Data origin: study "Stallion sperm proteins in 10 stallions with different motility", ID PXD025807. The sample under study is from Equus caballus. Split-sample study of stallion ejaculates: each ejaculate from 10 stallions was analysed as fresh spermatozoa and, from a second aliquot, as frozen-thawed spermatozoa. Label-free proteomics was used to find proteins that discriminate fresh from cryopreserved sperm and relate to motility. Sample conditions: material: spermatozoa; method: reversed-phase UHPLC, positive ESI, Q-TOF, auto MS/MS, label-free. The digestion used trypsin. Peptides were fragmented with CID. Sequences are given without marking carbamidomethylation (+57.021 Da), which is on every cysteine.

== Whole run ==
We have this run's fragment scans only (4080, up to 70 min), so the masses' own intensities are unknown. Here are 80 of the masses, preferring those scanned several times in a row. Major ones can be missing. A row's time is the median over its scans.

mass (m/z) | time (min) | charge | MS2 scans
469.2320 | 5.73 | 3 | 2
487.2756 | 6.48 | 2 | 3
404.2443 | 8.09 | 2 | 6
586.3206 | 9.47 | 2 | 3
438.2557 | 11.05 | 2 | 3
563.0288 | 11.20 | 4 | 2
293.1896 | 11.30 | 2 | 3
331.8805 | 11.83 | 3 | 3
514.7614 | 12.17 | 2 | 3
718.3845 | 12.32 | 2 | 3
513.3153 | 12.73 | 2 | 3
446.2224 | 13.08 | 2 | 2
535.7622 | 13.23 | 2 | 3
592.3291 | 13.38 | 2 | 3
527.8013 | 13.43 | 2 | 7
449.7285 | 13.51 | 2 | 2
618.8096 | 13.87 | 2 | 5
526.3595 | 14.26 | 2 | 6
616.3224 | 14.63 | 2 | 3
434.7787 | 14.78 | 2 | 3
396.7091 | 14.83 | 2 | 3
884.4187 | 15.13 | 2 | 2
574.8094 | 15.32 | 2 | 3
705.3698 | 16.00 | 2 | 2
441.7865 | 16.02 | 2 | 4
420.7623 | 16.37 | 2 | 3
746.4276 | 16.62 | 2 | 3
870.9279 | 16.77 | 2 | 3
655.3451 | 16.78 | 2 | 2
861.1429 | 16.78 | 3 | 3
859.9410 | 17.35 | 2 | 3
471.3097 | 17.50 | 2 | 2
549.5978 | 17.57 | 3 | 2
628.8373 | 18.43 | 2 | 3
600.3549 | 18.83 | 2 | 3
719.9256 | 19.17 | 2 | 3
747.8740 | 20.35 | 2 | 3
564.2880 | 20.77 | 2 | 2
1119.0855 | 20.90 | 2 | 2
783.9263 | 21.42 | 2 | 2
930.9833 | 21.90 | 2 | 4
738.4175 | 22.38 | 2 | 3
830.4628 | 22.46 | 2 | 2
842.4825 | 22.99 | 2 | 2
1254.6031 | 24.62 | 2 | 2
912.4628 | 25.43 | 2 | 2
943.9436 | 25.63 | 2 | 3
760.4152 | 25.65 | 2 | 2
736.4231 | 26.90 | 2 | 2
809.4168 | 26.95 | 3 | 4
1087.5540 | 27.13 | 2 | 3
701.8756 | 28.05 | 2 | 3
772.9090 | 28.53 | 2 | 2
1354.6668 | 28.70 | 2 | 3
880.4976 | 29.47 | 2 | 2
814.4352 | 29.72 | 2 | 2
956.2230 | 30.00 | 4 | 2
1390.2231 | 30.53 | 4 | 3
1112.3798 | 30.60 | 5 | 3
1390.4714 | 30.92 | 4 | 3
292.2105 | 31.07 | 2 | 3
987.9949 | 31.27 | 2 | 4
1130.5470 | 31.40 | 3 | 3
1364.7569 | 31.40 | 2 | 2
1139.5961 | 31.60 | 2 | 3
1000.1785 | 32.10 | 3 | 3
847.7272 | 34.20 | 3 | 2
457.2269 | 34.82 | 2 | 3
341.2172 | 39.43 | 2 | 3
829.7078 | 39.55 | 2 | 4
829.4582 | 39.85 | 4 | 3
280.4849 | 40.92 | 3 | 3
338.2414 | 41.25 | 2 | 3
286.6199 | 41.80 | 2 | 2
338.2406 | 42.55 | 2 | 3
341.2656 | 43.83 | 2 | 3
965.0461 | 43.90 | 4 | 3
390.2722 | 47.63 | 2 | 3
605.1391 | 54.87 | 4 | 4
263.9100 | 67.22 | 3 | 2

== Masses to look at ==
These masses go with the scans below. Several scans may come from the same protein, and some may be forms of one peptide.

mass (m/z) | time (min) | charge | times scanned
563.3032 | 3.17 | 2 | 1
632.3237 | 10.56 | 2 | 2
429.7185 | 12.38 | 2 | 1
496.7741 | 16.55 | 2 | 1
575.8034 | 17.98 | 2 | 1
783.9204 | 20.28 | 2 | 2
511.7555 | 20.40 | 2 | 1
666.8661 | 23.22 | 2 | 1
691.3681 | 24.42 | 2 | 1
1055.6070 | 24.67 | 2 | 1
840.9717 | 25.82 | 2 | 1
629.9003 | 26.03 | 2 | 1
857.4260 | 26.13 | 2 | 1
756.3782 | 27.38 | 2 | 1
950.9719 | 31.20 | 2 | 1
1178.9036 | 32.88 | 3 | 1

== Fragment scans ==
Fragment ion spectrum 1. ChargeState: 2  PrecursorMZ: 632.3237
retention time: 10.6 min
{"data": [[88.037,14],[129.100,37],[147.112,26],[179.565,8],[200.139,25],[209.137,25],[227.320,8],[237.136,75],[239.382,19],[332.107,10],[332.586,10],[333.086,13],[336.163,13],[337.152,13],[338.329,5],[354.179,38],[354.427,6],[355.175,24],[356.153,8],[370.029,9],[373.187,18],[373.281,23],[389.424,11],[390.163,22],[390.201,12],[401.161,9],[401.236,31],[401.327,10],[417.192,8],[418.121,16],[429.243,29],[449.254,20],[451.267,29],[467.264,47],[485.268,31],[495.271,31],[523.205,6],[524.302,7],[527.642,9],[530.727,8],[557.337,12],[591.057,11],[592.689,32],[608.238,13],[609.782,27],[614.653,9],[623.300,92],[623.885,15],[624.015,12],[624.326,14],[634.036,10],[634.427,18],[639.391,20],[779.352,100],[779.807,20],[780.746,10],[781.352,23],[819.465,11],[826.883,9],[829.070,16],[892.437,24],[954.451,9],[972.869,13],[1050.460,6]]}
Best match: GCNLYVKPNAK (90%)
From: Sperm acrosome associated 5 (LOC100061578, F6YP75)
Fragment annotation:
| m/z | ion |
|---|---|
| 129.100 | y1-H2O |
| 147.112 | y1 |
| 200.139 | y2-H2O |
| 429.243 | y4 |
| 557.337 | y5 |
| 608.238 | b5 |
| 819.465 | y7 |

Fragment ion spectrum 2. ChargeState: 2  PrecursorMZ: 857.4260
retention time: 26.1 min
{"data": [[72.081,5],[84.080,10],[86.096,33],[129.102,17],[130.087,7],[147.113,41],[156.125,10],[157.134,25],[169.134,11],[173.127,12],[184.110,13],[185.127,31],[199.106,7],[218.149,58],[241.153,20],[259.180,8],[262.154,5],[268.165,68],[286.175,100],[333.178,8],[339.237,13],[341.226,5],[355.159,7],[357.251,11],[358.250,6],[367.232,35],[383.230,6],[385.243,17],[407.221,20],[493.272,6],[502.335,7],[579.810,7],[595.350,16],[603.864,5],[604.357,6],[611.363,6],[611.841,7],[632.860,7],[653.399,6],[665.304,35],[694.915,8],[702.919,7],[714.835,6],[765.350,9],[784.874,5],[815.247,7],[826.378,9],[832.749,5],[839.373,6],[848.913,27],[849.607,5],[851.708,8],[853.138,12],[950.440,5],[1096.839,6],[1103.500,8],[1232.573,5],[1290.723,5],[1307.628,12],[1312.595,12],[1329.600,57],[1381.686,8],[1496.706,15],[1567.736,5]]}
Best match: ALTVPELTQQMFDAK plus a sodium ion in place of a proton (+21.982 Da), site not determined (90%)
From: Tubulin beta chain (TUBB4A, A0A3Q2H3R5)
Fragment annotation:
| m/z | ion |
|---|---|
| 72.081 | immonium V |
| 84.080 | immonium K-NH3 |
| 86.096 | immonium L/I |
| 129.102 | y1-H2O |
| 130.087 | y1-NH3 |
| 147.113 | y1 |
| 157.134 | a2 |
| 185.127 | b2 |
| 218.149 | y2 |
| 268.165 | b3-H2O |
| 286.175 | b3 |
| 333.178 | y3 |
| 357.251 | a4 |
| 367.232 | b4-H2O |
| 385.243 | b4 |
| 665.304 | y11++ |
| 714.835 | y12++ |
| 848.913 | prec-NH3++ |
| 950.440 | y8-H2O |
| 1232.573 | y10 |
| 1312.595 | y11-NH3 |
| 1329.600 | y11 |
| 1381.686 | b12 |
| 1496.706 | b13 |
| 1567.736 | b14 |

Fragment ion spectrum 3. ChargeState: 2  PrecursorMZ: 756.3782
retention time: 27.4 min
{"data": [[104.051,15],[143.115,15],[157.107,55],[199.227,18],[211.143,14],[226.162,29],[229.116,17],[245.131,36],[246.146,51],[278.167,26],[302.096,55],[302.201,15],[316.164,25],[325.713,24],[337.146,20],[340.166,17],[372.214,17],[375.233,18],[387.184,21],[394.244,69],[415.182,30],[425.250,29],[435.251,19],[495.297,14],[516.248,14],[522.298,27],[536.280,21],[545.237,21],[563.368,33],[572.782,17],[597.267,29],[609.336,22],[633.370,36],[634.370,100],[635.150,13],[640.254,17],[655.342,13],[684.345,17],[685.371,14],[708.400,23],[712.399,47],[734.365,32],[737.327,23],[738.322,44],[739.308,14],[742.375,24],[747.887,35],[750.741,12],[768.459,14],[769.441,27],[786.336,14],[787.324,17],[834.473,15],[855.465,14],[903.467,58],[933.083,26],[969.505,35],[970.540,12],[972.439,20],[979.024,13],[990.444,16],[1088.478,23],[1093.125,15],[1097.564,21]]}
Best match: DADIQNFVSFISR (99%)
From: Enoyl-CoA delta isomerase 1, mitochondrial (ECI1, A0A9L0T0L9)
Fragment annotation:
| m/z | ion |
|---|---|
| 157.107 | y1-H2O |
| 302.096 | b3 |
| 375.233 | y3 |
| 387.184 | a4 |
| 415.182 | b4 |
| 522.298 | y4 |
| 609.336 | y5 |
| 640.254 | b6-NH3 |
| 708.400 | y6 |
| 786.336 | b7-H2O |
| 787.324 | b7-NH3 |
| 855.465 | y7 |
| 969.505 | y8 |
| 972.439 | b9-H2O |
| 990.444 | b9 |
| 1097.564 | y9 |

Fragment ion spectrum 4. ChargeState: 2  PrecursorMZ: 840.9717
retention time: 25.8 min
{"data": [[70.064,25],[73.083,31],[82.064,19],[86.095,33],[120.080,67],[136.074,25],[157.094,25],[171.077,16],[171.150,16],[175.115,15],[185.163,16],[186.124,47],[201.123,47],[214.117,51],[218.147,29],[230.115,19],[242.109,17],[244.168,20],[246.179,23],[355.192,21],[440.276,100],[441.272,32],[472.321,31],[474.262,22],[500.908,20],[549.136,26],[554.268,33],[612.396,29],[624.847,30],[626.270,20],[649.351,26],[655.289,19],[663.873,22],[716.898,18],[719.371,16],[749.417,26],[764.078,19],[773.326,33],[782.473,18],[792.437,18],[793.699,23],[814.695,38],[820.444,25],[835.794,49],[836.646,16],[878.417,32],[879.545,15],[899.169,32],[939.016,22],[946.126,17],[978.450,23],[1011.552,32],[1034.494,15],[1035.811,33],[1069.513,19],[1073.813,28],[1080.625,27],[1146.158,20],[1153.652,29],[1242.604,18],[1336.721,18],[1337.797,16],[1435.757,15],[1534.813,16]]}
Best match: SPGITTIFHDIPGVVK (90%)
From: Nucleoporin 210 like (NUP210L, A0A9L0S239)
Fragment annotation:
| m/z | ion |
|---|---|
| 70.064 | immonium P |
| 86.095 | immonium L/I |
| 120.080 | immonium F |
| 157.094 | a2 |
| 214.117 | a3 |
| 242.109 | b3 |
| 246.179 | y2 |
| 355.192 | b4 |
| 612.396 | y6 |
| 663.873 | y12++ |
| 1011.552 | y9 |
| 1069.513 | b10 |
| 1435.757 | b14 |
| 1534.813 | b15 |

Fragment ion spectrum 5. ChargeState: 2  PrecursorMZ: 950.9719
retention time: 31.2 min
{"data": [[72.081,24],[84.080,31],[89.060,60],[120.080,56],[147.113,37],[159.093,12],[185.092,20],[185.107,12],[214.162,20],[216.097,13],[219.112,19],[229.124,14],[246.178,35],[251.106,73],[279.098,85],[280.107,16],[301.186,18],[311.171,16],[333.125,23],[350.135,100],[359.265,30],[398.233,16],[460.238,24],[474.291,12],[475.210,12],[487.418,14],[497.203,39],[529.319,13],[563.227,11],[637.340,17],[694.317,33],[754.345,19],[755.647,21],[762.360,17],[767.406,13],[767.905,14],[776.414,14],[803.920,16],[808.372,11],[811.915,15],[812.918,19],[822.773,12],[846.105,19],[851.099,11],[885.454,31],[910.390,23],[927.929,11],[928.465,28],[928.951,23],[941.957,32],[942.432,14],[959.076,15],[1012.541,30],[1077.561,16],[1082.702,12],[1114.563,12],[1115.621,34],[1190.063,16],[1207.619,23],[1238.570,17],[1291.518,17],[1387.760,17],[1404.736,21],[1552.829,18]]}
Best match: DYAFNTLTQLEMDLVK (90%)
From: Family with sequence similarity 209 member B (LOC100054838, F6TI23)
Fragment annotation:
| m/z | ion |
|---|---|
| 72.081 | immonium V |
| 84.080 | immonium K-NH3 |
| 120.080 | immonium F |
| 147.113 | y1 |
| 216.097 | int(NT) |
| 219.112 | int(AF) |
| 246.178 | y2 |
| 251.106 | a2 |
| 279.098 | b2 |
| 350.135 | b3 |
| 359.265 | y3 |
| 474.291 | y4 |
| 497.203 | b4 |
| 637.340 | y11-NH3++ |
| 767.406 | y13-H2O++ |
| 767.905 | y13-NH3++ |
| 776.414 | y13++ |
| 811.915 | y14++ |
| 941.957 | prec-H2O++ |
| 1404.736 | y12 |

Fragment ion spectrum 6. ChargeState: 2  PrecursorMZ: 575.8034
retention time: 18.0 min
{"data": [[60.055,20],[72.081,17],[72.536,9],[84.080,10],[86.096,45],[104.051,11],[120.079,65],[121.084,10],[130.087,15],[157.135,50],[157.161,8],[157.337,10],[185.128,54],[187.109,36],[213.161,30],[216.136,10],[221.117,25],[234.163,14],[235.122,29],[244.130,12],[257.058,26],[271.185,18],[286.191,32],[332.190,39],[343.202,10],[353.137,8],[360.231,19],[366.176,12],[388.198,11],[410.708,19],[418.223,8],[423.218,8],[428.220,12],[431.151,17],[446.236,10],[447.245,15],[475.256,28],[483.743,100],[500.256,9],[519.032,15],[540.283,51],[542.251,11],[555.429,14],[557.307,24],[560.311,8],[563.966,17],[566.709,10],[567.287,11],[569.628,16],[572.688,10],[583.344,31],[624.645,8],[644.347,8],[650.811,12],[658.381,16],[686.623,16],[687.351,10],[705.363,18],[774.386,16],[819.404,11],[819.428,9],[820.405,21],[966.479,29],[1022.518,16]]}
Best match: ALFNMVDGRK (99%)
From: 5'-nucleotidase, cytosolic IB (NT5C1B, F7AJ59)
Fragment annotation:
| m/z | ion |
|---|---|
| 72.081 | immonium V |
| 84.080 | immonium K-NH3 |
| 86.096 | immonium L/I |
| 104.051 | immonium M |
| 120.079 | immonium F |
| 130.087 | y1-NH3 |
| 157.135 | a2 |
| 185.128 | b2 |
| 286.191 | y2-NH3 |
| 332.190 | b3 |
| 343.202 | y3-NH3 |
| 360.231 | y3 |
| 428.220 | b4-H2O |
| 446.236 | b4 |
| 475.256 | y4 |
| 483.743 | y8++ |
| 540.283 | y9++ |
| 557.307 | y5-NH3 |
| 567.287 | prec-NH3++ |
| 687.351 | y6-H2O |
| 705.363 | y6 |
| 819.404 | y7 |
| 966.479 | y8 |

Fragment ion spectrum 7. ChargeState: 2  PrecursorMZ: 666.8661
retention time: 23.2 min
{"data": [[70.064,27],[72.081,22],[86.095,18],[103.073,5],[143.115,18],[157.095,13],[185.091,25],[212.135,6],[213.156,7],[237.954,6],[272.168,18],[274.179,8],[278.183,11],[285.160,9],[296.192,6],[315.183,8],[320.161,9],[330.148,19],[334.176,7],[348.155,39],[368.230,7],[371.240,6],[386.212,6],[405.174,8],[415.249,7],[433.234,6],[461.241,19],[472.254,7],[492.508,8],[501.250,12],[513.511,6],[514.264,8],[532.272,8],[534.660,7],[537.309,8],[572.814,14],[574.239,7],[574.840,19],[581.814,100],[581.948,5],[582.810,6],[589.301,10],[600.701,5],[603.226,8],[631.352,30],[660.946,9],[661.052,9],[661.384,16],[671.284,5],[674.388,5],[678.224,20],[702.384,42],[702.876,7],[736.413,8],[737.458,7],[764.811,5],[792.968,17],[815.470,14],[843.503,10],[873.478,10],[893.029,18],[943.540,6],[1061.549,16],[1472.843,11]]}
Best match: GIPSYIAPYVPR (99%)
From: Uncharacterized protein (A0A9L0RLM6)
Fragment annotation:
| m/z | ion |
|---|---|
| 70.064 | immonium P |
| 72.081 | immonium V |
| 86.095 | immonium L/I |
| 143.115 | a2 |
| 272.168 | y2 |
| 348.155 | int(PSY) |
| 371.240 | y3 |
| 461.241 | int(IPSY) |
| 532.272 | int(PSYIA) |
| 572.814 | y10-H2O++ |
| 581.814 | y10++ |
| 631.352 | b6 |
| 674.388 | a7 |
| 702.384 | b7 |
| 815.470 | y7 |
| 1061.549 | b10 |

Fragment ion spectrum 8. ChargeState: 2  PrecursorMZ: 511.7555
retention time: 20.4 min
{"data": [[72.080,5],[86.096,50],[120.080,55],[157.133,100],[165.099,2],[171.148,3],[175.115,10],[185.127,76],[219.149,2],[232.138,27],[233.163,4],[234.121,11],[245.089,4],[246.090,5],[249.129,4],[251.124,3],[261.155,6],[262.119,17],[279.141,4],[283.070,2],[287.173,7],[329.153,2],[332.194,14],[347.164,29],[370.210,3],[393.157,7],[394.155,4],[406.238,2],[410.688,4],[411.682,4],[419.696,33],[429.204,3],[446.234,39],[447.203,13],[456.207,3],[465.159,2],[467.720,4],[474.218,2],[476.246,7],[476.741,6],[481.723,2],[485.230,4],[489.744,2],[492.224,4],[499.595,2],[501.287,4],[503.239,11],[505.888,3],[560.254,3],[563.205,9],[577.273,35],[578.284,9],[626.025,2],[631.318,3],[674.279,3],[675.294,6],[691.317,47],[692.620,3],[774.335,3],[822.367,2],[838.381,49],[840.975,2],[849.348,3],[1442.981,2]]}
Relative to scan 6, the neutral mass is about 128.10 Da lighter. Shared peaks include that scan's b2, b3 and b4. Shifted by that mass, divided by the ion's charge: that scan's y3 to 232.138 (y2 here), y4 to 347.164 (y3 here), y7 to 691.317 (y6 here), y8 to 838.381 (y7 here), y8++ to 419.696 (y7++ here).
Best match: ALFNMVDGR (99%)
From: 5'-nucleotidase, cytosolic IB (NT5C1B, F7AJ59)
Fragment annotation:
| m/z | ion |
|---|---|
| 72.080 | immonium V |
| 86.096 | immonium L/I |
| 120.080 | immonium F |
| 157.133 | a2 |
| 175.115 | y1 |
| 185.127 | b2 |
| 232.138 | y2 |
| 233.163 | int(LF-CO) |
| 234.121 | int(FN-CO) |
| 246.090 | int(NM) |
| 261.155 | int(LF) |
| 262.119 | int(FN) |
| 329.153 | y3-H2O |
| 332.194 | b3 |
| 347.164 | y3 |
| 393.157 | int(FNM) |
| 410.688 | y7-H2O++ |
| 419.696 | y7++ |
| 429.204 | y4-NH3 |
| 446.234 | b4 |
| 467.720 | y8-NH3++ |
| 492.224 | int(FNMV) |
| 503.239 | prec-NH3++ |
| 560.254 | b5-NH3 |
| 577.273 | b5 |
| 674.279 | y6-NH3 |
| 691.317 | y6 |
| 774.335 | b7-NH3 |
| 838.381 | y7 |

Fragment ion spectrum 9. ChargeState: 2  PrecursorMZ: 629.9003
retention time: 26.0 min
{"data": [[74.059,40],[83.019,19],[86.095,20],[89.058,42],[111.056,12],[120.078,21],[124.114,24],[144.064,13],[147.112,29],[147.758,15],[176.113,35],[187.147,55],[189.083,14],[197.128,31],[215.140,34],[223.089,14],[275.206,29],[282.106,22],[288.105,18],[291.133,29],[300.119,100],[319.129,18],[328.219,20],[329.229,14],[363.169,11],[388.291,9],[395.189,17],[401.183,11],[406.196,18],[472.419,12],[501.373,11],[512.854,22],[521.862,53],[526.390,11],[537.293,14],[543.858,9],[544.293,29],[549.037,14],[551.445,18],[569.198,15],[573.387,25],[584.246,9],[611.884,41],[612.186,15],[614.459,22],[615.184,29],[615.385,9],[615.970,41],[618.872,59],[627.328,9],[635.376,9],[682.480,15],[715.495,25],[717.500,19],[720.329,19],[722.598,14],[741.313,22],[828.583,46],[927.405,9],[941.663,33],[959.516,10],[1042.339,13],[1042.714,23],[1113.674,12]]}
Best match: DTTIITILLKK (99%)
From: A-kinase anchoring protein 3 (AKAP3, A0A3Q2HIA1)
Fragment annotation:
| m/z | ion |
|---|---|
| 74.059 | immonium T |
| 86.095 | immonium L/I |
| 147.112 | y1 |
| 189.083 | a2 |
| 275.206 | y2 |
| 300.119 | b3-H2O |
| 328.219 | int(TII) |
| 388.291 | y3 |
| 501.373 | y4 |
| 512.854 | y9-H2O++ |
| 521.862 | y9++ |
| 544.293 | b5 |
| 614.459 | y5 |
| 627.328 | b6-H2O |
| 715.495 | y6 |
| 828.583 | y7 |
| 941.663 | y8 |
| 1042.714 | y9 |

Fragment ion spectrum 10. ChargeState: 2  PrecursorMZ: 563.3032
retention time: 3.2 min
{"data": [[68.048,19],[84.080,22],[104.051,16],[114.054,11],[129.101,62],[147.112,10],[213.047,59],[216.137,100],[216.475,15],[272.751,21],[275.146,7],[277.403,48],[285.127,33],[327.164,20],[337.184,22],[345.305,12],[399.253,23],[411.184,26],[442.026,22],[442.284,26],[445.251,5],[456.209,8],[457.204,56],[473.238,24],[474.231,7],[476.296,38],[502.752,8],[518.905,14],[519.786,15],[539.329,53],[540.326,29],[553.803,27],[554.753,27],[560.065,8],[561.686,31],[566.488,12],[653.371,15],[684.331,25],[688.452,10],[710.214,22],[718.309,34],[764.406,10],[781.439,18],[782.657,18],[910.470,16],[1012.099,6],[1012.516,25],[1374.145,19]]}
Best match: SKEQNPPGLR (99%)
From: Family with sequence similarity 209 member B (LOC100054838, F6TI23)
Fragment annotation:
| m/z | ion |
|---|---|
| 84.080 | immonium K-NH3 |
| 216.137 | b2 |
| 327.164 | b3-H2O |
| 442.284 | y4 |
| 456.209 | b4-NH3 |
| 473.238 | b4 |
| 519.786 | y9++ |
| 539.329 | y5 |
| 653.371 | y6 |
| 684.331 | b6 |
| 764.406 | y7-NH3 |
| 781.439 | y7 |
| 910.470 | y8 |

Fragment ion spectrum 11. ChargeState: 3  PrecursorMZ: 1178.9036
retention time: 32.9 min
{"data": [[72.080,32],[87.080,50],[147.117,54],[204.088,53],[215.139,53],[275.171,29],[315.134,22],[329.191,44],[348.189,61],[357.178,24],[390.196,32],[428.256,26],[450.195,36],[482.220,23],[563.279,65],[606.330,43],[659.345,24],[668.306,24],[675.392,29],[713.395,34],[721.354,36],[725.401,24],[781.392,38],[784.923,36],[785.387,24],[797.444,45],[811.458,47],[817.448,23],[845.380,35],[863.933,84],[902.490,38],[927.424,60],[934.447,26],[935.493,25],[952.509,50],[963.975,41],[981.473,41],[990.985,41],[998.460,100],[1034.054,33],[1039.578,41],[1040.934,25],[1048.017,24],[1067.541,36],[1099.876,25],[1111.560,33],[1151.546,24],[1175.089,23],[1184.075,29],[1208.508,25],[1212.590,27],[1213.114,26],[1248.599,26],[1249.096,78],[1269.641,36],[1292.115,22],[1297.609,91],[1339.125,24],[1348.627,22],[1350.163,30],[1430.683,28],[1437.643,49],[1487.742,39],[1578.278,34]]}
Best match: AYLTNLYLSADSEKVQEAIQEGIASATMFDGAK (90%)
From: 5'-nucleotidase, cytosolic IB (NT5C1B, F7AJ59)
Fragment annotation:
| m/z | ion |
|---|---|
| 72.080 | immonium V |
| 275.171 | y3 |
| 348.189 | b3 |
| 357.178 | int(VQE) |
| 390.196 | y4 |
| 563.279 | b5 |
| 659.345 | b6-NH3 |
| 668.306 | y6 |
| 785.387 | b14++ |
| 927.424 | y9 |
| 935.493 | b8-NH3 |
| 952.509 | b8 |
| 998.460 | y10 |
| 1111.560 | y11 |
| 1151.546 | y12-NH3 |
| 1175.089 | b21-H2O++ |
| 1184.075 | b21++ |
| 1212.590 | b22++ |
| 1248.599 | y24++ |
| 1292.115 | y25++ |
| 1297.609 | y13 |

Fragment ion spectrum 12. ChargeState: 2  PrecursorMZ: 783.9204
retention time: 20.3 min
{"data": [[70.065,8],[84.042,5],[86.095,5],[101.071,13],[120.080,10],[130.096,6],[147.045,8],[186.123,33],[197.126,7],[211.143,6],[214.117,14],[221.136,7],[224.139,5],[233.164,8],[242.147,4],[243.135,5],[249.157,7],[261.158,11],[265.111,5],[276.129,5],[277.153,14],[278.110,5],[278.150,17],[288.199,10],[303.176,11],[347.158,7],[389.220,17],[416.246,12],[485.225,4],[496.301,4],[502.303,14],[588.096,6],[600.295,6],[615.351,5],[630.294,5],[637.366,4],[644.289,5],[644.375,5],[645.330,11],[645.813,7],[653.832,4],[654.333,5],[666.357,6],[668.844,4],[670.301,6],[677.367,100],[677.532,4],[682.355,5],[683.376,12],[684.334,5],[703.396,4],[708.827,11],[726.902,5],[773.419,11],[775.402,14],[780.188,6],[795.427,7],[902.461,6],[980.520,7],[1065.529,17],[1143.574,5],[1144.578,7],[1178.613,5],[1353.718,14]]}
Best match: IFQIYEGTAQIQR (90%) or NVPLYNAIGEHALR (5%)
From: Medium-chain specific acyl-CoA dehydrogenase, mitochondrial (ACADM, A0A3Q2HVF7)
Fragment annotation under the best match:
| m/z | ion |
|---|---|
| 86.095 | immonium L/I |
| 101.071 | immonium Q |
| 120.080 | immonium F |
| 233.164 | a2 |
| 261.158 | b2 |
| 303.176 | y2 |
| 389.220 | b3 |
| 502.303 | b4 |
| 615.351 | y5 |
| 645.330 | y11-NH3++ |
| 653.832 | y11++ |
| 654.333 | y11++ isotope |
| 773.419 | y7 |
| 775.402 | prec-NH3++ |
| 902.461 | y8 |
| 1065.529 | y9 |
| 1178.613 | y10 |

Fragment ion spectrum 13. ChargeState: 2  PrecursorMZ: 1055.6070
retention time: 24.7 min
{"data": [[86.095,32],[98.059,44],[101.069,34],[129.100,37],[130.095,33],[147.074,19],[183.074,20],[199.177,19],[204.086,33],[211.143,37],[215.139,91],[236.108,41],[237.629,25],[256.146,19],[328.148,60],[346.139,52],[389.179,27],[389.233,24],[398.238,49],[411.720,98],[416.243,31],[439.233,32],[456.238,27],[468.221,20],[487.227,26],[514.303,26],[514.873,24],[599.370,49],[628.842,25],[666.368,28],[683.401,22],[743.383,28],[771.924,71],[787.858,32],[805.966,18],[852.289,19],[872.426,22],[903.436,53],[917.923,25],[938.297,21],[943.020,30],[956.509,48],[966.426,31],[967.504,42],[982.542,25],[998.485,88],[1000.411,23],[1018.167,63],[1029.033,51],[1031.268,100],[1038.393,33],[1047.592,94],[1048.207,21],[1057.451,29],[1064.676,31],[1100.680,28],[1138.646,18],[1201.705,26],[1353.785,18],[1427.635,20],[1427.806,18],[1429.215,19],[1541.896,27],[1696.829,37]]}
Best match: LITLQNPETKYPLPLIEK (90%)
From: NADH-cytochrome b5 reductase (CYB5R2, A0A9L0TM57)
Fragment annotation:
| m/z | ion |
|---|---|
| 86.095 | immonium L/I |
| 101.069 | immonium Q |
| 129.100 | y1-H2O |
| 199.177 | a2 |
| 389.233 | y3 |
| 599.370 | y5 |
| 666.368 | b6-NH3 |
| 683.401 | b6 |
| 982.542 | b17++ |
| 1100.680 | y9 |
| 1138.646 | b10 |
| 1201.705 | y10 |
| 1427.806 | y12 |

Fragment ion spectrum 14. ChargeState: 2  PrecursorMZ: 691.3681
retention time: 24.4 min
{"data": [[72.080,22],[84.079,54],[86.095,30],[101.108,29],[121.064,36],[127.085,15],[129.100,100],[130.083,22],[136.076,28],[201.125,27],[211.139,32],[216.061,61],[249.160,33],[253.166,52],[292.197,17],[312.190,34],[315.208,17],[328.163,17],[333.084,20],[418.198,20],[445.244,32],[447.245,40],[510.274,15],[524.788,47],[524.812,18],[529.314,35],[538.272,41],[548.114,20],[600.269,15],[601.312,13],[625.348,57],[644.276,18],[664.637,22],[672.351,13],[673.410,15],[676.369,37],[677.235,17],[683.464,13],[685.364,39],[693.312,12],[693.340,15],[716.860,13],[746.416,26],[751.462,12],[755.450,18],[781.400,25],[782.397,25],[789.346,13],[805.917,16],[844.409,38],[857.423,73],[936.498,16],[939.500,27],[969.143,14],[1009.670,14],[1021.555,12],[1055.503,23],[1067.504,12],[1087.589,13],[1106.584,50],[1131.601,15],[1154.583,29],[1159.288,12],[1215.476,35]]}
Best match: KVVSDLIDSFMK (60%)
From: A-kinase anchoring protein 3 (AKAP3, A0A3Q2HIA1), if the peptide is right
Fragment annotation:
| m/z | ion |
|---|---|
| 72.080 | immonium V |
| 86.095 | immonium L/I |
| 101.108 | a1 |
| 625.348 | b6-NH3 |
| 939.500 | b9-H2O |
| 1055.503 | y9 |
| 1087.589 | b10-NH3 |
| 1154.583 | y10 |

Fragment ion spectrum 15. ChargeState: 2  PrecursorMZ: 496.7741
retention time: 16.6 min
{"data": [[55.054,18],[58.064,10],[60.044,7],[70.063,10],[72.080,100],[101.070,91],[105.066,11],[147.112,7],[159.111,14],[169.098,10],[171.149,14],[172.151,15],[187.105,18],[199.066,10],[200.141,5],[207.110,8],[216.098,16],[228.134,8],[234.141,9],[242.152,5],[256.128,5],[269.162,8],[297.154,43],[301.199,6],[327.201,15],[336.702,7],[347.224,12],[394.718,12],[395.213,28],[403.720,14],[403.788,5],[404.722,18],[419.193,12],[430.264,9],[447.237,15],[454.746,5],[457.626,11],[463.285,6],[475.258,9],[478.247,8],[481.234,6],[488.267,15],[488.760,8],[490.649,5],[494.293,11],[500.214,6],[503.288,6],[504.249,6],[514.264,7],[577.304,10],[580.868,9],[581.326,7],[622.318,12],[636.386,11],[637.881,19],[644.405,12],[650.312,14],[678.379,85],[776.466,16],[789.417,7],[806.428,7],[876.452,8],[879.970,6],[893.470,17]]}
Best match: VSQPSFSIK (99%)
From: Ciliary microtubule associated protein 1A (CIMAP1A, F7E390)
Fragment annotation:
| m/z | ion |
|---|---|
| 60.044 | immonium S |
| 70.063 | immonium P |
| 72.080 | immonium V |
| 101.070 | immonium Q |
| 147.112 | y1 |
| 159.111 | a2 |
| 169.098 | b2-H2O |
| 187.105 | b2 |
| 216.098 | int(SQ) |
| 297.154 | b3-H2O |
| 347.224 | y3 |
| 394.718 | y7-H2O++ |
| 395.213 | y7-NH3++ |
| 403.720 | y7++ |
| 419.193 | int(PSFS) |
| 447.237 | y8++ |
| 481.234 | b5-H2O |
| 488.267 | prec-NH3++ |
| 494.293 | y4 |
| 581.326 | y5 |
| 678.379 | y6 |
| 789.417 | y7-NH3 |
| 806.428 | y7 |
| 876.452 | y8-NH3 |
| 893.470 | y8 |

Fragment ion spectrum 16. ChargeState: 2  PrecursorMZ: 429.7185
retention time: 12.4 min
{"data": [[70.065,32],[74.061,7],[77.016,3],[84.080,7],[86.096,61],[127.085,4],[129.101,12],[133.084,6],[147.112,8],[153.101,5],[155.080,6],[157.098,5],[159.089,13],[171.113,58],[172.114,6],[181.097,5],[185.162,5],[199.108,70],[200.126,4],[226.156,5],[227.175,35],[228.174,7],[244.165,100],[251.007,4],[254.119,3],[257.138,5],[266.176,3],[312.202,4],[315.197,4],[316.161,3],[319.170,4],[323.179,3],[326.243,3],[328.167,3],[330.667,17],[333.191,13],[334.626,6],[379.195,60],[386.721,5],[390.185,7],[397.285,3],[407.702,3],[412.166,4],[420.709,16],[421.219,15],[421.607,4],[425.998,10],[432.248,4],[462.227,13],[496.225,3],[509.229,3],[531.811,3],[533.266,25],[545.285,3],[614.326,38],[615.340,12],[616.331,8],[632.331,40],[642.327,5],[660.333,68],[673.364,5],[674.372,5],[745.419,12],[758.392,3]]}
Best match: TPPTEWK (95%)
From: 5'-nucleotidase, cytosolic IB (NT5C1B, F7AJ59)
Fragment annotation:
| m/z | ion |
|---|---|
| 70.065 | immonium P |
| 74.061 | a1 |
| 84.080 | immonium K-NH3 |
| 129.101 | y1-H2O |
| 147.112 | y1 |
| 159.089 | immonium W |
| 171.113 | a2 |
| 181.097 | b2-H2O |
| 199.108 | b2 |
| 316.161 | y2-NH3 |
| 330.667 | y5++ |
| 333.191 | y2 |
| 379.195 | y6++ |
| 420.709 | prec-H2O++ |
| 462.227 | y3 |
| 642.327 | y5-H2O |
| 660.333 | y5 |

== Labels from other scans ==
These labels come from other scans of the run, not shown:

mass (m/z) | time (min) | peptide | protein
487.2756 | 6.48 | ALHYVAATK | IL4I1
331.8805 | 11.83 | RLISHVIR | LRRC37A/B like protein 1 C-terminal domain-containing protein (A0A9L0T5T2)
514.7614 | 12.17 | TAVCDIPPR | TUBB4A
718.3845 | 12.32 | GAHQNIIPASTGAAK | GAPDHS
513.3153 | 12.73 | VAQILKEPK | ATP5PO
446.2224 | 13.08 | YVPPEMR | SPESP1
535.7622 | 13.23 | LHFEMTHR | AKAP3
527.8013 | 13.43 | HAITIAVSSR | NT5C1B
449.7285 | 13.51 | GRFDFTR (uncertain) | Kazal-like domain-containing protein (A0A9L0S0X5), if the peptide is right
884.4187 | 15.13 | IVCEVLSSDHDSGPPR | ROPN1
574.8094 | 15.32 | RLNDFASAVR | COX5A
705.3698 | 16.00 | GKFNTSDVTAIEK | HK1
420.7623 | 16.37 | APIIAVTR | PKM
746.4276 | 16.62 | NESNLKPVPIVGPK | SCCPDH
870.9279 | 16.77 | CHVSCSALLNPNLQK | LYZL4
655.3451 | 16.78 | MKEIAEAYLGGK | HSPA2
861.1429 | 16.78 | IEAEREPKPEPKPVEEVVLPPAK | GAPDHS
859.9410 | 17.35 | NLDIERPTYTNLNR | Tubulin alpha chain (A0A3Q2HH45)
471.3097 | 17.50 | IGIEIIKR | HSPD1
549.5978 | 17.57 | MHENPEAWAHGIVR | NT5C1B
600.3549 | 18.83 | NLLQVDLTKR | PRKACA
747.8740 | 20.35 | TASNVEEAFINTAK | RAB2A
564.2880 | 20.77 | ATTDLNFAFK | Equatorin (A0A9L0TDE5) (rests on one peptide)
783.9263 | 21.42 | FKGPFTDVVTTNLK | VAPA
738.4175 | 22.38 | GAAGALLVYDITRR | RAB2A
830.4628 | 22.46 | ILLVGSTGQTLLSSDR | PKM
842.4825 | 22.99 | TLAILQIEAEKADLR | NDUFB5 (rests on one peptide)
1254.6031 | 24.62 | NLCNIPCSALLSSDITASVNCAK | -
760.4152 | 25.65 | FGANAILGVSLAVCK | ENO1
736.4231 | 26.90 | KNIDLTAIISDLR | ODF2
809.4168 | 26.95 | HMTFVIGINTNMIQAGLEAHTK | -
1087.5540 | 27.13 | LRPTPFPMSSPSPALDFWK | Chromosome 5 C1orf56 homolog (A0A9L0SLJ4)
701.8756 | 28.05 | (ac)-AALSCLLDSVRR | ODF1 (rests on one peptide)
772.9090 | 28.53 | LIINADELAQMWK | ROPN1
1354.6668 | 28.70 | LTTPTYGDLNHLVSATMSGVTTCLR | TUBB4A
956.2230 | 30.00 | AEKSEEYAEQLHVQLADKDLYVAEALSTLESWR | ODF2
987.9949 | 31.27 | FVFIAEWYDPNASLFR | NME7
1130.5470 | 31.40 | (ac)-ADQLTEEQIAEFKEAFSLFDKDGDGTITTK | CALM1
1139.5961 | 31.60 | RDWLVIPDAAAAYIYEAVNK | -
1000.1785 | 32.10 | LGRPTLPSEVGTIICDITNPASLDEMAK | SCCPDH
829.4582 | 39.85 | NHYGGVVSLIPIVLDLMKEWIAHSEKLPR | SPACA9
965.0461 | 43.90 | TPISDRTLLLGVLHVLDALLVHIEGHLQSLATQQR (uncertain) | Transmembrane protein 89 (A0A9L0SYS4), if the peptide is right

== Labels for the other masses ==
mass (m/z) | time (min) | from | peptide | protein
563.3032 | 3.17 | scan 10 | SKEQNPPGLR | Family with sequence similarity 209 member B (F6TI23)
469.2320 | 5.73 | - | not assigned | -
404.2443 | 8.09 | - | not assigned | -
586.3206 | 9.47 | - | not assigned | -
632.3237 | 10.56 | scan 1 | GCNLYVKPNAK | Sperm acrosome associated 5 (F6YP75)
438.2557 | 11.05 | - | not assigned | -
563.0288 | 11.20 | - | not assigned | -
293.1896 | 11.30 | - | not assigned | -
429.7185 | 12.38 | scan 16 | TPPTEWK | NT5C1B
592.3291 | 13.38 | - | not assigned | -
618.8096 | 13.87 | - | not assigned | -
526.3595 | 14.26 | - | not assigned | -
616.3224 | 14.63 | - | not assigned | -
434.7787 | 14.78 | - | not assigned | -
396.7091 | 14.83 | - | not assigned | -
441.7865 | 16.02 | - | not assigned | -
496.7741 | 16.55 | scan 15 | VSQPSFSIK | CIMAP1A
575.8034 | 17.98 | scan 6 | ALFNMVDGRK | NT5C1B
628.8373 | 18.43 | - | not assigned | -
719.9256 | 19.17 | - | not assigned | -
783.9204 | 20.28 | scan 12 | IFQIYEGTAQIQR | ACADM
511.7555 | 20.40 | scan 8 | ALFNMVDGR | NT5C1B
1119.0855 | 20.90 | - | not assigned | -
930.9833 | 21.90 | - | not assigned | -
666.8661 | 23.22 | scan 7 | GIPSYIAPYVPR | Uncharacterized protein (A0A9L0RLM6)
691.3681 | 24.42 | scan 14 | KVVSDLIDSFMK (uncertain) | AKAP3, if the peptide is right
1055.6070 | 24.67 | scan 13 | LITLQNPETKYPLPLIEK | CYB5R2
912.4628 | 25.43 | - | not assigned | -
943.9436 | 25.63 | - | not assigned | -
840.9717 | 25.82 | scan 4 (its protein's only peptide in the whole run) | SPGITTIFHDIPGVVK | NUP210L (rests on one peptide)
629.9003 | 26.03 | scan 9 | DTTIITILLKK | AKAP3
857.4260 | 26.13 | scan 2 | ALTVPELTQQMFDAK with a sodium ion in place of a proton (+21.982 Da); the site is not settled | TUBB4A
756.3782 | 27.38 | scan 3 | DADIQNFVSFISR | ECI1
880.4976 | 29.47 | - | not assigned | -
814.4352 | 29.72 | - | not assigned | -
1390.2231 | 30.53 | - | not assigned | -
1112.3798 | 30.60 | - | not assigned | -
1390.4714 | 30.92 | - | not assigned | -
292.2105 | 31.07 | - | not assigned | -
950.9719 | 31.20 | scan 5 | DYAFNTLTQLEMDLVK | Family with sequence similarity 209 member B (F6TI23)
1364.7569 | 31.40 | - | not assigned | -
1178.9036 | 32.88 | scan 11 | AYLTNLYLSADSEKVQEAIQEGIASATMFDGAK | NT5C1B
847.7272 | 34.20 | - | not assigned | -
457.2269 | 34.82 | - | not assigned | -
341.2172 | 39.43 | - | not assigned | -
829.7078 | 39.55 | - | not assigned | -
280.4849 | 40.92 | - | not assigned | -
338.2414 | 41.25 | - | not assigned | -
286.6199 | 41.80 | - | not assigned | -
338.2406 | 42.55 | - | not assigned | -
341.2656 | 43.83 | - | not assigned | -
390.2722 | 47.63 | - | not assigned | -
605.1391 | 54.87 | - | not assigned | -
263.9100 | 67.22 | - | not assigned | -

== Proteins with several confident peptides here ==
- Scans 5 and 10: 2 peptides of Family with sequence similarity 209 member B (LOC100054838, F6TI23). These scans cover residues 82-91 and 110-125 of its 170 residues.
- Scans 6, 8, 11 and 16: 4 peptides of 5'-nucleotidase, cytosolic IB (NT5C1B, F7AJ59). These scans cover residues 237-243, 311-320 and 416-448 of its 608 residues.